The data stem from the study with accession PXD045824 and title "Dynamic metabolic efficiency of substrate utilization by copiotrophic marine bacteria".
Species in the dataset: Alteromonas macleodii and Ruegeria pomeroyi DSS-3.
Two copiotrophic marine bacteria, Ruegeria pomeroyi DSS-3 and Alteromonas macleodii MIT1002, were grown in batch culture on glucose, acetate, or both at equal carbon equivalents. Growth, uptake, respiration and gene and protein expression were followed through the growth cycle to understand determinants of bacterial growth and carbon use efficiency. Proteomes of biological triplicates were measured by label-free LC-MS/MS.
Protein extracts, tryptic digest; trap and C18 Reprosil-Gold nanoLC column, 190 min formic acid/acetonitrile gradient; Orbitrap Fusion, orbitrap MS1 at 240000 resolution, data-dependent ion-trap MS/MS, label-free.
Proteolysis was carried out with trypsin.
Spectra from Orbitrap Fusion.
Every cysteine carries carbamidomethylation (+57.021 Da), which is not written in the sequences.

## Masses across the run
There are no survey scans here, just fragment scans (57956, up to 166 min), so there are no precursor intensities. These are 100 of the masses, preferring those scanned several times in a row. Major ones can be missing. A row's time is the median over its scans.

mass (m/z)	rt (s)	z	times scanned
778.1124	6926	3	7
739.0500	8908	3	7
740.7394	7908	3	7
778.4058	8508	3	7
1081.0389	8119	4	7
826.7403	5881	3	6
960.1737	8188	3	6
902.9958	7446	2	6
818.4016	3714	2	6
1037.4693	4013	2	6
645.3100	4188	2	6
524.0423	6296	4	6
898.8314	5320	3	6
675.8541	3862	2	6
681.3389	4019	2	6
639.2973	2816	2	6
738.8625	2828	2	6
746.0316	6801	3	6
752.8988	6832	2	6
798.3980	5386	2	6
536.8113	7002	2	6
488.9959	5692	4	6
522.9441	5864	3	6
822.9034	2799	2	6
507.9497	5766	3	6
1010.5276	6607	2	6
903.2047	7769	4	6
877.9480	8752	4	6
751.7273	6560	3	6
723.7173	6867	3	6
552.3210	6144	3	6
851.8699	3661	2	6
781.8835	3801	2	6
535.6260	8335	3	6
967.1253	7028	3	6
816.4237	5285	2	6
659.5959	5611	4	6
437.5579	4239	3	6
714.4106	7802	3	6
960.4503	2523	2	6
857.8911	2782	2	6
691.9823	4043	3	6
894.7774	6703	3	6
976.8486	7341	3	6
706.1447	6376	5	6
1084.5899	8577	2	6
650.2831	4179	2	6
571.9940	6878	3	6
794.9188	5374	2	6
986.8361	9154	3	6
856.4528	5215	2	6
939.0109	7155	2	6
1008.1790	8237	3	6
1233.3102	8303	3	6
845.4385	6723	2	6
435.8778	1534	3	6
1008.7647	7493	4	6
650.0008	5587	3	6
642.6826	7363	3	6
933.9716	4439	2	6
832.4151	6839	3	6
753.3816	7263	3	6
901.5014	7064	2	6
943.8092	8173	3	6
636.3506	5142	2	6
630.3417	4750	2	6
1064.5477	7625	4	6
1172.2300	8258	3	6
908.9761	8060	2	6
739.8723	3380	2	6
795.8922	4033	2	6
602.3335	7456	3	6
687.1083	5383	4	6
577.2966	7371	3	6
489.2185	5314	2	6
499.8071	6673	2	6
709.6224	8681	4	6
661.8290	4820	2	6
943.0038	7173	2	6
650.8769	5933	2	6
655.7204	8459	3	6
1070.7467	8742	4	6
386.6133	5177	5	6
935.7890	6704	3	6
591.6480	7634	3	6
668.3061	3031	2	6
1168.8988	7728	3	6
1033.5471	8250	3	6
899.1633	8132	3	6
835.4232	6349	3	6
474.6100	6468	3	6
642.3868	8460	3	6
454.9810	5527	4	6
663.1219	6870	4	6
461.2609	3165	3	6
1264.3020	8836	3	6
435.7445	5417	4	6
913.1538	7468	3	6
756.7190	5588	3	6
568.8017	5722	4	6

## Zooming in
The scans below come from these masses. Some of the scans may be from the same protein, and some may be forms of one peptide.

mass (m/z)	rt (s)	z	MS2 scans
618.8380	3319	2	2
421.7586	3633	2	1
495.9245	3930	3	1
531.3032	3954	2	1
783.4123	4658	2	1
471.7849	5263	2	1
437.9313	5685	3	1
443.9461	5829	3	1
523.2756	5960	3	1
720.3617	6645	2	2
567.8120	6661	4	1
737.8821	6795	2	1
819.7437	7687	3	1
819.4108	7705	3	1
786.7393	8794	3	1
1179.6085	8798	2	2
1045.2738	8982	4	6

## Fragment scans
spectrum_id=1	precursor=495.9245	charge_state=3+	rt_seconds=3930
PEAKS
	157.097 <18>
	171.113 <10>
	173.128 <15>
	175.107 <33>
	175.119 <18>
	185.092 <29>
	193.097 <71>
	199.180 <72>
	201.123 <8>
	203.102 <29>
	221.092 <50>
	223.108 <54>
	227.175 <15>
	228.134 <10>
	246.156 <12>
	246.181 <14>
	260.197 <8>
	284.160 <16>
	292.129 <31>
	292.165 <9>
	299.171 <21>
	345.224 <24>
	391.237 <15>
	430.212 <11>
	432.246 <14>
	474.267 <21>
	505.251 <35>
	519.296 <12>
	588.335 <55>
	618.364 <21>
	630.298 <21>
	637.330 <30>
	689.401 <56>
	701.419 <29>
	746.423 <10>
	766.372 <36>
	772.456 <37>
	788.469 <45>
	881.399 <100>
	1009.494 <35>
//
Marked peaks:
ion	m/z
y1+	175.119
y2+	246.156
y3+	345.224
y4+	474.267
y5+	637.330
y6+	766.372
y7+	881.399
y8+	1009.494
y8++	505.251
y10++	630.298
b2+	227.175
b5-NH3+	588.335
a2+	199.180
internal VA	171.113
internal LS-CO	173.128
internal LS	201.123
internal YK	292.165
Top candidate: LLSYKDEYEVAR (very strong, 99%)
From: Pyruvate ferredoxin/flavodoxin oxidoreductase family protein (SPO1873, Q5LS95)
Another precursor seems to contribute: GYALGVGEVK [z=2] - b2+ 221.092, y2+ 246.181, b3+ 292.129, y4+ 432.246, y7+ 701.419, y8+ 772.456

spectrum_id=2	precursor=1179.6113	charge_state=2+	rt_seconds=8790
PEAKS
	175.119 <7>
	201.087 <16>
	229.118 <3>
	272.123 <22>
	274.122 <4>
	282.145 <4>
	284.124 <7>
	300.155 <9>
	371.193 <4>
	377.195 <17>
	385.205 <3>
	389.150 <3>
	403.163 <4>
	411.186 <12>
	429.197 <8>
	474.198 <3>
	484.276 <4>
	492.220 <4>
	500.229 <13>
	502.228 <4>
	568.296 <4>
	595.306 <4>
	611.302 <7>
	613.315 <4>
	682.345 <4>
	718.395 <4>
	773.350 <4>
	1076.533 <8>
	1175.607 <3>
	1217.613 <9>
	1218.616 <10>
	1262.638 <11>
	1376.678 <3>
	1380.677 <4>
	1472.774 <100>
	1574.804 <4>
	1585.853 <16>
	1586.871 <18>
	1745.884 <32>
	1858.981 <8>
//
Marked peaks:
ion	m/z
y1+	175.119
y3+	377.195
y4+	492.220
y6+	718.395
y9+	1076.533
y10+	1175.607
y11+	1262.638
y13+	1472.774
y14+	1585.853
y15+	1745.884
y16+	1858.981
b2+	229.118
b3+	300.155
b4+	429.197
b5+	500.229
b6+	613.315
b7+	773.350
b3-H2O+	282.145
b4-H2O+	411.186
b6-H2O+	595.306
internal AE	201.087
internal AEA	272.123
internal IC	274.122
internal QEL	371.193
internal AEAI	385.205
internal EAIC	474.198
internal QELI	484.276
Top candidate: EVAEAICLPLSVTQELIDMAR (very strong, 99%)
From: ATPase (SPO3096, Q5LNV7)

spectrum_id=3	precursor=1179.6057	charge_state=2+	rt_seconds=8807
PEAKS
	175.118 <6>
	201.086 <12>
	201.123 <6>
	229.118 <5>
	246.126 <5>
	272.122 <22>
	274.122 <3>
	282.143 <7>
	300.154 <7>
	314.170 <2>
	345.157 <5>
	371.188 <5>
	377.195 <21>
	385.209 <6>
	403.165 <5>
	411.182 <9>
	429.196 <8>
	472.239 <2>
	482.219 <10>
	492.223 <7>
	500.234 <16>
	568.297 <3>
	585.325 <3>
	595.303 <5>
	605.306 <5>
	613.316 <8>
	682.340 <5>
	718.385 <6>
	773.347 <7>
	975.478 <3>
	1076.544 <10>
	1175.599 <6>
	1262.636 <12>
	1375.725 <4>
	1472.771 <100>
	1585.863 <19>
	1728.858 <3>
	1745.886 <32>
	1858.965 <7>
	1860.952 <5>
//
The same precursor as scan 2 and at about the same time. The peaks in common include that scan's y6+, y9+, y10+, y11+, y13+, y14+, y15+ and y16+.
Marked peaks:
ion	m/z
y1+	175.118
y3+	377.195
y4+	492.223
y5+	605.306
y6+	718.385
y9+	1076.544
y10+	1175.599
y11+	1262.636
y12+	1375.725
y13+	1472.771
y14+	1585.863
y15+	1745.886
y16+	1858.965
b2+	229.118
b3+	300.154
b4+	429.196
b5+	500.234
b6+	613.316
b7+	773.347
y15-NH3+	1728.858
b3-H2O+	282.143
b4-H2O+	411.182
b5-H2O+	482.219
b6-H2O+	595.303
a2+	201.123
a5+	472.239
a6+	585.325
internal AE	201.086
internal IC-CO	246.126
internal AEA	272.122
internal IC	274.122
internal EAI	314.170
internal AIC	345.157
internal QEL	371.188
internal AEAI	385.209
Top candidate: EVAEAICLPLSVTQELIDMAR (very strong, 99%)
From: ATPase (SPO3096, Q5LNV7)

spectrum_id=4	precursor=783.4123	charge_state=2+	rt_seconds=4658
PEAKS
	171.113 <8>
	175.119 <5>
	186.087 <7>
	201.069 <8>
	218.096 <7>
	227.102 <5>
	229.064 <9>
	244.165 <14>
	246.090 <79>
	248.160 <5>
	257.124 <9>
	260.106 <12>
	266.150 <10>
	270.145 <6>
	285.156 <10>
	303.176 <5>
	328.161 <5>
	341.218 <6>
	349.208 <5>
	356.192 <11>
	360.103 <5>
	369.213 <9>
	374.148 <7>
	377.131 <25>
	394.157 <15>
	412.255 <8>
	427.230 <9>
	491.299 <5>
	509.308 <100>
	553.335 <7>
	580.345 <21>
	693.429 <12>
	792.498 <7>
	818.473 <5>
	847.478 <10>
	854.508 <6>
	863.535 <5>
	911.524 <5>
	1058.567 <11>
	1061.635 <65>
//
Marked peaks:
ion	m/z
y2+	244.165
y4+	412.255
y5+	509.308
y6+	580.345
y7+	693.429
y8+	792.498
y9+	863.535
y11+	1061.635
b2+	246.090
b3+	377.131
b2-NH3+	229.064
b3-NH3+	360.103
a2+	218.096
internal MQ	260.106
internal APP	266.150
internal PTA	270.145
internal PTAV	369.213
internal NMQ	374.148
internal PTAVIA	553.335
Top candidate: MNMQPTAVIAPPAPK (very strong, 99%)
From: ATPase (SPO3096, Q5LNV7)
Another precursor seems to contribute: AVNAAVKPEIDSGKLHALALTTK [z=3] - b2+ 171.113, y2+ 248.160, b3+ 285.156, y3+ 349.208, b4+ 356.192, b5+ 427.230, y8+ 854.508

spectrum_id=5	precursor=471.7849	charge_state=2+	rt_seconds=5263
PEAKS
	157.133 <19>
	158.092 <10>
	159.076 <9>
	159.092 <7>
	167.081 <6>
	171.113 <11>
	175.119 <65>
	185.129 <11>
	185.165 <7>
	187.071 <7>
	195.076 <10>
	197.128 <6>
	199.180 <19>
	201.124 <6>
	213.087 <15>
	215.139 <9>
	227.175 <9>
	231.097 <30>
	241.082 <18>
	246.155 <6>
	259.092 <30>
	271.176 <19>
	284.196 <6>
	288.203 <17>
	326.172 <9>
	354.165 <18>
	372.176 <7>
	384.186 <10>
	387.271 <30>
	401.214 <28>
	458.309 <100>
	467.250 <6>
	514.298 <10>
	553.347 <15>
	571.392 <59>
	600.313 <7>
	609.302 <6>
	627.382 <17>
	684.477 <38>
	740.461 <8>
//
Marked peaks:
ion	m/z
y1+	175.119
y2+	288.203
y3+	387.271
y4+	458.309
y5+	571.392
y6+	684.477
b2+	259.092
b3+	372.176
y1-NH3+	158.092
y2-NH3+	271.176
b2-H2O+	241.082
b3-H2O+	354.165
b4-H2O+	467.250
a2+	231.097
internal LA-CO	157.133
internal AV	171.113
internal LA	185.129
internal LL-CO	199.180
internal LL	227.175
internal LAV	284.196
Top candidate: EELLAVIR (very strong, 99%)
From: Pyruvate ferredoxin/flavodoxin oxidoreductase family protein (SPO1873, Q5LS95)

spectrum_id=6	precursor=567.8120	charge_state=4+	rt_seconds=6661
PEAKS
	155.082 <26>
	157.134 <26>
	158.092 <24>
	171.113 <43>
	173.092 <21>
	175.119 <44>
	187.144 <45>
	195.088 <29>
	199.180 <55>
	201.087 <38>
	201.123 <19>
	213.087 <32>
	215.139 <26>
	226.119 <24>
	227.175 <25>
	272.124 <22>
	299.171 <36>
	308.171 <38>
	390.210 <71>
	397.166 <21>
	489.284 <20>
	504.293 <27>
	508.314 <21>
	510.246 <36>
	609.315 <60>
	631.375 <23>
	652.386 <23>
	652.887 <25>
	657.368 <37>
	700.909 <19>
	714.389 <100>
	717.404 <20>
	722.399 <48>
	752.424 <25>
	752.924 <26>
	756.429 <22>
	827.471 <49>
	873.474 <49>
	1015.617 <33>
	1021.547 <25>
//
Marked peaks:
ion	m/z
y1+	175.119
y4+	390.210
y5+	489.284
y7+	657.368
y8+	714.389
y9+	827.471
y11+	1021.547
b4+	397.166
b5+	510.246
b6+	609.315
b7+	722.399
y1-NH3+	158.092
internal GPA	226.119
internal GHL	308.171
Top candidate: AMGHLVLPDSLLGHLGPAVSAGR (very strong, 99%)
From: ATPase (SPO3096, Q5LNV7)

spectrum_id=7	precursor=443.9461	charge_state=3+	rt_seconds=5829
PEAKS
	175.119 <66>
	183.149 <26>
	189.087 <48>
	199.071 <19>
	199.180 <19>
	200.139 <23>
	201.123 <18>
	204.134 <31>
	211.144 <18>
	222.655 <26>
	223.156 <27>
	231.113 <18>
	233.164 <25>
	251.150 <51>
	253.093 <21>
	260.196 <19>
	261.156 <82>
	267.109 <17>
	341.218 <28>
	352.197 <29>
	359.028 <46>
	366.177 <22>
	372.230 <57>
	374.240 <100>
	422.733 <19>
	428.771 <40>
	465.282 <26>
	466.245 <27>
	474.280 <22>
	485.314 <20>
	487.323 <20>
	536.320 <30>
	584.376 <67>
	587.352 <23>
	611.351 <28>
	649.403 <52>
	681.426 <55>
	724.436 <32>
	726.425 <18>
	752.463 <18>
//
Marked peaks:
ion	m/z
y2+	204.134
y3+	261.156
y4+	374.240
y5+	487.323
y6+	584.376
y7+	681.426
y7++	341.218
y8+	752.463
b4+	465.282
b6+	649.403
internal TLH	352.197
Top candidate: LTLHLAPPILGGK (very strong, 99%)
From: Pyruvate ferredoxin/flavodoxin oxidoreductase family protein (SPO1873, Q5LS95)

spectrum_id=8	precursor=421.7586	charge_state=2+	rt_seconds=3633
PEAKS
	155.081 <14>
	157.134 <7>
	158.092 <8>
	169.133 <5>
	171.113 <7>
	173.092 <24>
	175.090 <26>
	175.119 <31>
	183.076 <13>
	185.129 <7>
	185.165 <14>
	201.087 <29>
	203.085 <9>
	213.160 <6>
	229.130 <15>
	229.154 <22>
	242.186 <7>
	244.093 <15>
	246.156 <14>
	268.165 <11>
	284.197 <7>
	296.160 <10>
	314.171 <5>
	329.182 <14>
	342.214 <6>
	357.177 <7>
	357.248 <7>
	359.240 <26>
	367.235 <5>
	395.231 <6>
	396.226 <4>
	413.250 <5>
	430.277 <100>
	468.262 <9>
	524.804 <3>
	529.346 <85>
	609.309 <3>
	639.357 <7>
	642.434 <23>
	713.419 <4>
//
Marked peaks:
ion	m/z
y1+	175.119
y2+	246.156
y3+	359.240
y4+	430.277
y5+	529.346
y6+	642.434
b2+	201.087
b3+	314.171
y1-NH3+	158.092
y2-NH3+	229.130
y3-NH3+	342.214
b2-H2O+	183.076
b3-H2O+	296.160
b4-H2O+	395.231
a2+	173.092
internal AI-CO	157.134
internal VA	171.113
internal AI	185.129
internal IV-CO	185.165
internal IV	213.160
internal AIV	284.197
Top candidate: EAIVALAR (very strong, 99%)
From: Pyruvate ferredoxin/flavodoxin oxidoreductase family protein (SPO1873, Q5LS95)

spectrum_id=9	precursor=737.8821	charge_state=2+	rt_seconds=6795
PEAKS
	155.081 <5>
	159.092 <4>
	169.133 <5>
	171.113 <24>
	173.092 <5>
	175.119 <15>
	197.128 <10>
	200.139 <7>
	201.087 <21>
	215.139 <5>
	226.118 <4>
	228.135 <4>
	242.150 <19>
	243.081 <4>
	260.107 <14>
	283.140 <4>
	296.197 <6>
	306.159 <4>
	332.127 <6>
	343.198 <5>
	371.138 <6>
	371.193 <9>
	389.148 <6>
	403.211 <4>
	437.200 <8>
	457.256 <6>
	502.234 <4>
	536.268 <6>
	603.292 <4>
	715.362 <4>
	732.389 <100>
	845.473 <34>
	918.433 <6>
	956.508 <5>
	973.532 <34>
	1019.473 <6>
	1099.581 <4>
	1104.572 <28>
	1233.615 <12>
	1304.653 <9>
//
Marked peaks:
ion	m/z
y1+	175.119
y2+	306.159
y3+	437.200
y4+	536.268
y6+	732.389
y7+	845.473
y8+	973.532
y9+	1104.572
y10+	1233.615
y11+	1304.653
b2+	171.113
b3+	242.150
b4+	371.193
b5+	502.234
y6-NH3+	715.362
y8-NH3+	956.508
a4+	343.198
internal PV-CO	169.133
internal AE-CO	173.092
internal PV	197.128
internal AE	201.087
internal MQ	260.107
internal PVV	296.197
internal AEM	332.127
internal EMQ-H2O	371.138
internal EMQ	389.148
Top candidate: GIAEMQLPVVMMR (very strong, 99%)
From: ATPase (SPO3096, Q5LNV7)

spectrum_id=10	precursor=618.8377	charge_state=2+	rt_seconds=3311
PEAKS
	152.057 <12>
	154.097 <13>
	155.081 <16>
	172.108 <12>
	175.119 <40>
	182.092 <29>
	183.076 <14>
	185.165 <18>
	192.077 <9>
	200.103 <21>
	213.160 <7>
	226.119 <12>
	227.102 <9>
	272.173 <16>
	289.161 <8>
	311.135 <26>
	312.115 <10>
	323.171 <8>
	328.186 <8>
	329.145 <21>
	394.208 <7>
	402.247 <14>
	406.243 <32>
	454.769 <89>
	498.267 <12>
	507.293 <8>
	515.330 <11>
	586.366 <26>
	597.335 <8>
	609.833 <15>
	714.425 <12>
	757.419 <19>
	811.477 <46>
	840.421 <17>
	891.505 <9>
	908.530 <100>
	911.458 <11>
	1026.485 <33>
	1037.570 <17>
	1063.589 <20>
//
Marked peaks:
ion	m/z
y1+	175.119
y2+	289.161
y3+	402.247
y4+	515.330
y5+	586.366
y6+	714.425
y7+	811.477
y7++	406.243
y8+	908.530
y8++	454.769
y9+	1037.570
b2+	200.103
b3+	329.145
y8-NH3+	891.505
b2-H2O+	182.092
b2-NH3+	183.076
b3-H2O+	311.135
b3-NH3+	312.115
a2+	172.108
parent-H2O++	609.833
internal PQ	226.119
internal EP	227.102
internal PPQ	323.171
internal PPQA	394.208
internal PPQAI	507.293
Top candidate: QAEPPQAIINR (very strong, 99%)
From: ATPase (SPO3096, Q5LNV7)
Another precursor seems to contribute: IVDAGGEVPEPR [z=2] - b2+ 213.160, y2+ 272.173, b3+ 328.186, y4+ 498.267, y5+ 597.335, y8+ 840.421, y9+ 911.458, y10+ 1026.485

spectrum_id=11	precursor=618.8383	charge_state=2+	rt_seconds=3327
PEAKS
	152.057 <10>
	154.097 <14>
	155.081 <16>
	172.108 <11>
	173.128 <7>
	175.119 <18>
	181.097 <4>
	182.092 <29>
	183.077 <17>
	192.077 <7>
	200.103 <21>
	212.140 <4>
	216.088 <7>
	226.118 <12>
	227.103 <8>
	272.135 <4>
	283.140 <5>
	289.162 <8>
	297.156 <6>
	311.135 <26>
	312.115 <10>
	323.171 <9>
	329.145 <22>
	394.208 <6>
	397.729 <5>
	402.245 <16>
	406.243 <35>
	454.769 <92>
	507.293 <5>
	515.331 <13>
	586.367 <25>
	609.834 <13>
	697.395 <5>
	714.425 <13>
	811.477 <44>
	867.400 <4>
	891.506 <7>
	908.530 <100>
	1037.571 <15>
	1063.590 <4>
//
The same precursor as scan 10 and at about the same time. The peaks in common include scan 10's y4+, y5+, y6+, y7+, y7++, y8+, y8++ and y9+.
Marked peaks:
ion	m/z
y1+	175.119
y2+	289.162
y3+	402.245
y4+	515.331
y5+	586.367
y6+	714.425
y7+	811.477
y7++	406.243
y8+	908.530
y8++	454.769
y9+	1037.571
b2+	200.103
b3+	329.145
y2-NH3+	272.135
y6-NH3+	697.395
y7-NH3++	397.729
y8-NH3+	891.506
b2-H2O+	182.092
b2-NH3+	183.077
b3-H2O+	311.135
b3-NH3+	312.115
a2+	172.108
parent-H2O++	609.834
internal PQ	226.118
internal EP	227.103
internal PQA	297.156
internal PPQ	323.171
internal PPQA	394.208
internal PPQAI	507.293
Top candidate: QAEPPQAIINR (very strong, 99%)
From: ATPase (SPO3096, Q5LNV7)

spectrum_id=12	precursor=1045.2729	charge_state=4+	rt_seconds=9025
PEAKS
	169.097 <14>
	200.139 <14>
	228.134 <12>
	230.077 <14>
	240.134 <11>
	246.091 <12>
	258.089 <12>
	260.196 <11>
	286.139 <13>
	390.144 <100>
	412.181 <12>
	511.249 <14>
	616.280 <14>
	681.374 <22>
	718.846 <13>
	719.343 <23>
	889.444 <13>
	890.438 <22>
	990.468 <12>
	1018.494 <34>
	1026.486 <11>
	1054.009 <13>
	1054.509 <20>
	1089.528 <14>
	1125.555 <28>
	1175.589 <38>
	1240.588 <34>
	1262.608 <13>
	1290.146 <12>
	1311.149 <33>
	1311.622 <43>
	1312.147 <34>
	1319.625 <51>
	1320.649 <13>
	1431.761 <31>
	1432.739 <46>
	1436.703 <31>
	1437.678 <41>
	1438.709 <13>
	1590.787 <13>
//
Marked peaks: no ion series assigned
Top candidate: no reliable match

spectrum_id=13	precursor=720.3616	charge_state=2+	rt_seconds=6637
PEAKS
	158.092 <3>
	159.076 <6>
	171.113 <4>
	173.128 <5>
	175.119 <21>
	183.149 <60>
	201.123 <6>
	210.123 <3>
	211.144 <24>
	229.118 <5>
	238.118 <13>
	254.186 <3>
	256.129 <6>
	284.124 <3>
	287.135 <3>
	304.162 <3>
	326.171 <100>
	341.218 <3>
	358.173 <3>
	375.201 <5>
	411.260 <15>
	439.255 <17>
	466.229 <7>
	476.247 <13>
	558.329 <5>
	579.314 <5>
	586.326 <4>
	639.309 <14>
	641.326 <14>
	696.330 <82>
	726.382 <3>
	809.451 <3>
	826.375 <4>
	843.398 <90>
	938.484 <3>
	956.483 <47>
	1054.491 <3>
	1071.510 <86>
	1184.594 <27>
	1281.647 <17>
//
Marked peaks:
ion	m/z
y1+	175.119
y2+	304.162
y3+	375.201
y4+	476.247
y5+	639.309
y6+	696.330
y7+	843.398
y8+	956.483
y9+	1071.510
y10+	1184.594
y11+	1281.647
y11++	641.326
b2+	159.076
b3+	256.129
y1-NH3+	158.092
y2-NH3+	287.135
y3-NH3+	358.173
y7-NH3+	826.375
y9-NH3+	1054.491
b3-H2O+	238.118
b5-H2O+	466.229
b6-H2O+	579.314
b7-H2O+	726.382
internal PL-CO	183.149
internal LD-CO	201.123
internal PL	211.144
internal LD	229.118
internal PLD	326.171
internal PLDL	439.255
internal PLDLF	586.326
Top candidate: GTPLDLFGYTAER (very strong, 99%)
From: Pyruvate ferredoxin/flavodoxin oxidoreductase family protein (SPO1873, Q5LS95)

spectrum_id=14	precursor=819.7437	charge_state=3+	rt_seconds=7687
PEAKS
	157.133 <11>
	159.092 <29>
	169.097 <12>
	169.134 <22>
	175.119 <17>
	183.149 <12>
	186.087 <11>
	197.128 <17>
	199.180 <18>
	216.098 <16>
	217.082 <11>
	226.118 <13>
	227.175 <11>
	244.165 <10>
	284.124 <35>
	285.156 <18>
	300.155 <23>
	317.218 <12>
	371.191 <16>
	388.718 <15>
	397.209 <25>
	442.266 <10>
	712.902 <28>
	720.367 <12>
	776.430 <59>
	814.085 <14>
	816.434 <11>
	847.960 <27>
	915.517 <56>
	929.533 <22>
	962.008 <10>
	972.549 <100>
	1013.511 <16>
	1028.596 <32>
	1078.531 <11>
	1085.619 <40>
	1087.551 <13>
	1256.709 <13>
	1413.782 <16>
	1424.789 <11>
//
Marked peaks:
ion	m/z
y1+	175.119
y6+	776.430
y6++	388.718
y8+	972.549
b3+	300.155
b4+	371.191
a2+	157.133
Top candidate: ALDALSQSEYFGAMPVPLEVYR selected as M+1 (weak, 60%)
From: ATPase (SPO3096, Q5LNV7), if the peptide is right

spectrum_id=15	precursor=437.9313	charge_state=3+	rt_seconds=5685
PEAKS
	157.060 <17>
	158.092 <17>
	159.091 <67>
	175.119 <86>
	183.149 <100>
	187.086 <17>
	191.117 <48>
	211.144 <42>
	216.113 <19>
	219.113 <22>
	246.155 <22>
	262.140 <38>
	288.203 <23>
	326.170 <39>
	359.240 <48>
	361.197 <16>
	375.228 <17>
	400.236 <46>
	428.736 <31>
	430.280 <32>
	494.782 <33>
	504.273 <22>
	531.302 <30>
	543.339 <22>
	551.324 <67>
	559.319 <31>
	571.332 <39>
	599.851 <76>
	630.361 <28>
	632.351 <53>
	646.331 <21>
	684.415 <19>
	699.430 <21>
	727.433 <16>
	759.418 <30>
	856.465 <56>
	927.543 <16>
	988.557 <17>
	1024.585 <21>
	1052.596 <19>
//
Marked peaks:
ion	m/z
y9+	988.557
y9++	494.782
y10++	551.324
y11++	599.851
y11+++	400.236
b2+	211.144
a2+	183.149
internal PLD	326.170
Top candidate: LPLDIRGFGPVK (strong, 90%)
From: Pyruvate ferredoxin/flavodoxin oxidoreductase family protein (SPO1873, Q5LS95)
Another precursor seems to contribute: GFRPLIAEALAR [z=3] - y1+ 175.119, y2+ 246.155, y3+ 359.240, b3+ 361.197, y4+ 430.280, y5+ 559.319, b5+ 571.332, y6+ 630.361, b6+ 684.415

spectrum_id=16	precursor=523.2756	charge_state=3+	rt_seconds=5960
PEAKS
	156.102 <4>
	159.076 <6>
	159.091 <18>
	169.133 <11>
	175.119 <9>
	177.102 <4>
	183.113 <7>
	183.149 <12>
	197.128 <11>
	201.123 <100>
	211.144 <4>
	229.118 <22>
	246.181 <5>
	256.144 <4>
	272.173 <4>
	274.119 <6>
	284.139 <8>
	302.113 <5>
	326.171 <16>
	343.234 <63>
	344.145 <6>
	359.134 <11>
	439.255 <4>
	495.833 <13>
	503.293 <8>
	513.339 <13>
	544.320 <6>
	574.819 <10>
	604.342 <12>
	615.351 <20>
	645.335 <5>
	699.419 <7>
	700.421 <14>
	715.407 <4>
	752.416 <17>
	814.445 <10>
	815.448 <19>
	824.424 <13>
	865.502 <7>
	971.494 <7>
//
Relative to scan 13, the neutral mass is about 128.10 Da heavier. Recurring here: that scan's b2+. Moved by the same mass: scan 13's y3+ to 503.293 (y4+ here), y4+ to 604.342 (y5+ here), y6+ to 824.424 (y7+ here), y7+ to 971.494 (y8+ here).
Marked peaks:
ion	m/z
y4+	503.293
y5+	604.342
y7+	824.424
y8+	971.494
b2+	159.076
Top candidate: GTPLDLFGYTAERK (strong, 90%)
From: Pyruvate ferredoxin/flavodoxin oxidoreductase family protein (SPO1873, Q5LS95)
Another precursor seems to contribute: DLDWGIPVK [z=2] - b2+ 229.118, y2+ 246.181, y3+ 343.234, b3+ 344.145, y5+ 513.339, y6+ 699.419, y7+ 814.445

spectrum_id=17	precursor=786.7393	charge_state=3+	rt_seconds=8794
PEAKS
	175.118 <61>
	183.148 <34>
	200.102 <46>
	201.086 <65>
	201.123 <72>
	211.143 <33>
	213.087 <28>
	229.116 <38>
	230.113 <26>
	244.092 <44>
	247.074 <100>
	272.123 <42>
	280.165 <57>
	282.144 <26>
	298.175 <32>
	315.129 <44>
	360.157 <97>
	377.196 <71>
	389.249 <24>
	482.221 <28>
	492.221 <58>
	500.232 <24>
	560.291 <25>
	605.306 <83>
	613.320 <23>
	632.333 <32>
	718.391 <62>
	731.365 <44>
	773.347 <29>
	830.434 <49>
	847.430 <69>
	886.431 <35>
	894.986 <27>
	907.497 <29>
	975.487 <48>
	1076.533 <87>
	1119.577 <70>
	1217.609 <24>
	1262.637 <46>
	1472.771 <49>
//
The same neutral mass as scan 3, in a different charge state and at about the same time. Shared peaks include that scan's y1+, y3+, y4+, y5+, y6+, y9+, y11+ and y13+.
Marked peaks:
ion	m/z
y1+	175.118
y3+	377.196
y4+	492.221
y5+	605.306
y6+	718.391
y7+	847.430
y8+	975.487
y9+	1076.533
y11+	1262.637
y13+	1472.771
b2+	229.116
b5+	500.232
b6+	613.320
b7+	773.347
b8+	886.431
b3-H2O+	282.144
b5-H2O+	482.221
a2+	201.123
internal LP-CO	183.148
internal AE	201.086
internal LP	211.143
internal TQ	230.113
internal AEA	272.123
internal PLS-H2O	280.165
internal PLS	298.175
Top candidate: EVAEAICLPLSVTQELIDMAR (very strong, 99%)
From: ATPase (SPO3096, Q5LNV7)
Another precursor seems to contribute: MDLIAQLEAEQIAALGKDIPDFKAGDTIR [z=4] - b2+ 247.074, b3+ 360.157, y3+ 389.249, y6+ 632.333, y8+ 907.497, y10+ 1119.577

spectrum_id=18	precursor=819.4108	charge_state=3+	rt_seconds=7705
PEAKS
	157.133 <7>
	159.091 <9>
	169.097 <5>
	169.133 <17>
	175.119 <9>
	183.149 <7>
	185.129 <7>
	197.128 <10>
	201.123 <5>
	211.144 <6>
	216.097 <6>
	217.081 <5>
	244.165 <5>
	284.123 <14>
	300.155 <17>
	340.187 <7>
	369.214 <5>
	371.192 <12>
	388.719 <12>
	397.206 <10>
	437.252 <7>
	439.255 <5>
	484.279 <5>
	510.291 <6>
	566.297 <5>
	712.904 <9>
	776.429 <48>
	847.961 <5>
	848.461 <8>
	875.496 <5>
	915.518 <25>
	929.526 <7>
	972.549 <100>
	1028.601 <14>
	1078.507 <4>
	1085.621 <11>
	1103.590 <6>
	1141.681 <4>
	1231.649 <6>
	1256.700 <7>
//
Marked peaks:
ion	m/z
y1+	175.119
y3+	437.252
y4+	566.297
y6+	776.429
y6++	388.719
y7+	875.496
y8+	972.549
y9+	1103.590
y11+	1231.649
b2+	185.129
b3+	300.155
b4+	371.192
b5+	484.279
b10+	1078.507
a2+	157.133
internal PV-CO	169.133
internal PL-CO	183.149
internal PV	197.128
internal LS	201.123
internal PL	211.144
internal SQ	216.097
internal SE	217.081
internal PLE	340.187
internal VPLE	439.255
Top candidate: ALDALSQSEYFGAMPVPLEVYR (very strong, 99%)
From: ATPase (SPO3096, Q5LNV7)

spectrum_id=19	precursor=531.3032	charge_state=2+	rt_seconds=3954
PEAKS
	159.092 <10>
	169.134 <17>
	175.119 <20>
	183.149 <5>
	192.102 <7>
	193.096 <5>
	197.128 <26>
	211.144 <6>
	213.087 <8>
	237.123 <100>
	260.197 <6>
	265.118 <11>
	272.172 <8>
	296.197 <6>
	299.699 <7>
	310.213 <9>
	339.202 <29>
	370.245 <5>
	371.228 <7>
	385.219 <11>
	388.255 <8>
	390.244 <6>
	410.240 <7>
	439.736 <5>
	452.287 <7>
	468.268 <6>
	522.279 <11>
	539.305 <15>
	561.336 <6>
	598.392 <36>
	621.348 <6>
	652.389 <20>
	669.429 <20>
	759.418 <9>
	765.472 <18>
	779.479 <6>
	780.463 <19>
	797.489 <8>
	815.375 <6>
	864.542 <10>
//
Marked peaks:
ion	m/z
y2+	260.197
y3+	388.255
y5+	598.392
y5++	299.699
y6+	669.429
y7+	797.489
b2+	265.118
y3-H2O+	370.245
y3-NH3+	371.228
y7-NH3+	780.463
a2+	237.123
internal PL-CO	183.149
internal PL	211.144
internal PLQ	339.202
internal QAPL	410.240
internal PLQL	452.287
Top candidate: TYQAPLQLK (very strong, 99%)
From: ATPase (SPO3096, Q5LNV7)
Another precursor seems to contribute: RLDHVWATPDISNAGHSSR [z=4] - y1+ 175.119, b3+ 385.219, b4+ 522.279, b5+ 621.348, y8+ 815.375

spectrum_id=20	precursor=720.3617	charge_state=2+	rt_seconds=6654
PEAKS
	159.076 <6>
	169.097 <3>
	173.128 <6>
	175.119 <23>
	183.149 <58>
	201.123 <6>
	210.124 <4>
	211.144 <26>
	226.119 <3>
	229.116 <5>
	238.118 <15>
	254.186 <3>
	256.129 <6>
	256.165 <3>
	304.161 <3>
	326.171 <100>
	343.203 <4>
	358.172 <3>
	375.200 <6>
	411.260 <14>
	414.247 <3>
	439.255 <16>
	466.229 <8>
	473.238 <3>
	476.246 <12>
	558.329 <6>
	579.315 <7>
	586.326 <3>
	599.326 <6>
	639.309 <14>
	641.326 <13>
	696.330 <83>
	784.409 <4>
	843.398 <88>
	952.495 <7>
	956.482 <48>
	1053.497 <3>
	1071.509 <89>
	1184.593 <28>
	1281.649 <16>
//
The same precursor as scan 13 and at about the same time. Shared peaks include that scan's y5+, y6+, y7+, y8+, y9+, y10+, y11+ and y11++.
Marked peaks:
ion	m/z
y1+	175.119
y2+	304.161
y3+	375.200
y4+	476.246
y5+	639.309
y6+	696.330
y7+	843.398
y8+	956.482
y9+	1071.509
y10+	1184.593
y11+	1281.649
y11++	641.326
b2+	159.076
b3+	256.129
y3-NH3+	358.172
y9-H2O+	1053.497
b3-H2O+	238.118
b5-H2O+	466.229
b6-H2O+	579.315
internal PL-CO	183.149
internal LD-CO	201.123
internal PL	211.144
internal LD	229.116
internal PLD	326.171
internal PLDL	439.255
internal PLDLF	586.326
Top candidate: GTPLDLFGYTAER (very strong, 99%)
From: Pyruvate ferredoxin/flavodoxin oxidoreductase family protein (SPO1873, Q5LS95)

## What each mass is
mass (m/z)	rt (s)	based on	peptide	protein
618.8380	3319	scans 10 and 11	QAEPPQAIINR	ATPase (Q5LNV7)
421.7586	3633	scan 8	EAIVALAR	Pyruvate ferredoxin/flavodoxin oxidoreductase family protein (Q5LS95)
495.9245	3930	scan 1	LLSYKDEYEVAR	Pyruvate ferredoxin/flavodoxin oxidoreductase family protein (Q5LS95)
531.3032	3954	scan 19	TYQAPLQLK	ATPase (Q5LNV7)
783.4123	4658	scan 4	MNMQPTAVIAPPAPK	ATPase (Q5LNV7)
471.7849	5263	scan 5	EELLAVIR	Pyruvate ferredoxin/flavodoxin oxidoreductase family protein (Q5LS95)
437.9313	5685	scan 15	LPLDIRGFGPVK	Pyruvate ferredoxin/flavodoxin oxidoreductase family protein (Q5LS95)
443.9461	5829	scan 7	LTLHLAPPILGGK	Pyruvate ferredoxin/flavodoxin oxidoreductase family protein (Q5LS95)
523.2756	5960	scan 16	GTPLDLFGYTAERK	Pyruvate ferredoxin/flavodoxin oxidoreductase family protein (Q5LS95)
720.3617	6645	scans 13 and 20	GTPLDLFGYTAER	Pyruvate ferredoxin/flavodoxin oxidoreductase family protein (Q5LS95)
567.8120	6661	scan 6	AMGHLVLPDSLLGHLGPAVSAGR	ATPase (Q5LNV7)
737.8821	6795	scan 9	GIAEMQLPVVMMR	ATPase (Q5LNV7)
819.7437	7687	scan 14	ALDALSQSEYFGAMPVPLEVYR selected as M+1 (uncertain)	ATPase (Q5LNV7), if the peptide is right
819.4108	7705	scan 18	ALDALSQSEYFGAMPVPLEVYR	ATPase (Q5LNV7)
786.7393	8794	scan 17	EVAEAICLPLSVTQELIDMAR	ATPase (Q5LNV7)
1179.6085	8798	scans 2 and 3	EVAEAICLPLSVTQELIDMAR	ATPase (Q5LNV7)
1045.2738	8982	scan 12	unassigned	-

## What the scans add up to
- Scans 1, 5, 7, 8, 13, 15, 16 and 20: 7 peptides of Pyruvate ferredoxin/flavodoxin oxidoreductase family protein (SPO1873, Q5LS95). These scans cover residues 979-990, 1009-1021, 1051-1064, 1090-1109 and 1121-1128 of its 1139 residues.
- Scans 2, 3, 4, 6, 9, 10, 11, 17, 18 and 19: 7 peptides of ATPase (SPO3096, Q5LNV7). These scans cover residues 28-55, 72-92, 123-144, 165-187, 287-295 and 309-319 of its 462 residues. Scan 14 may belong here too.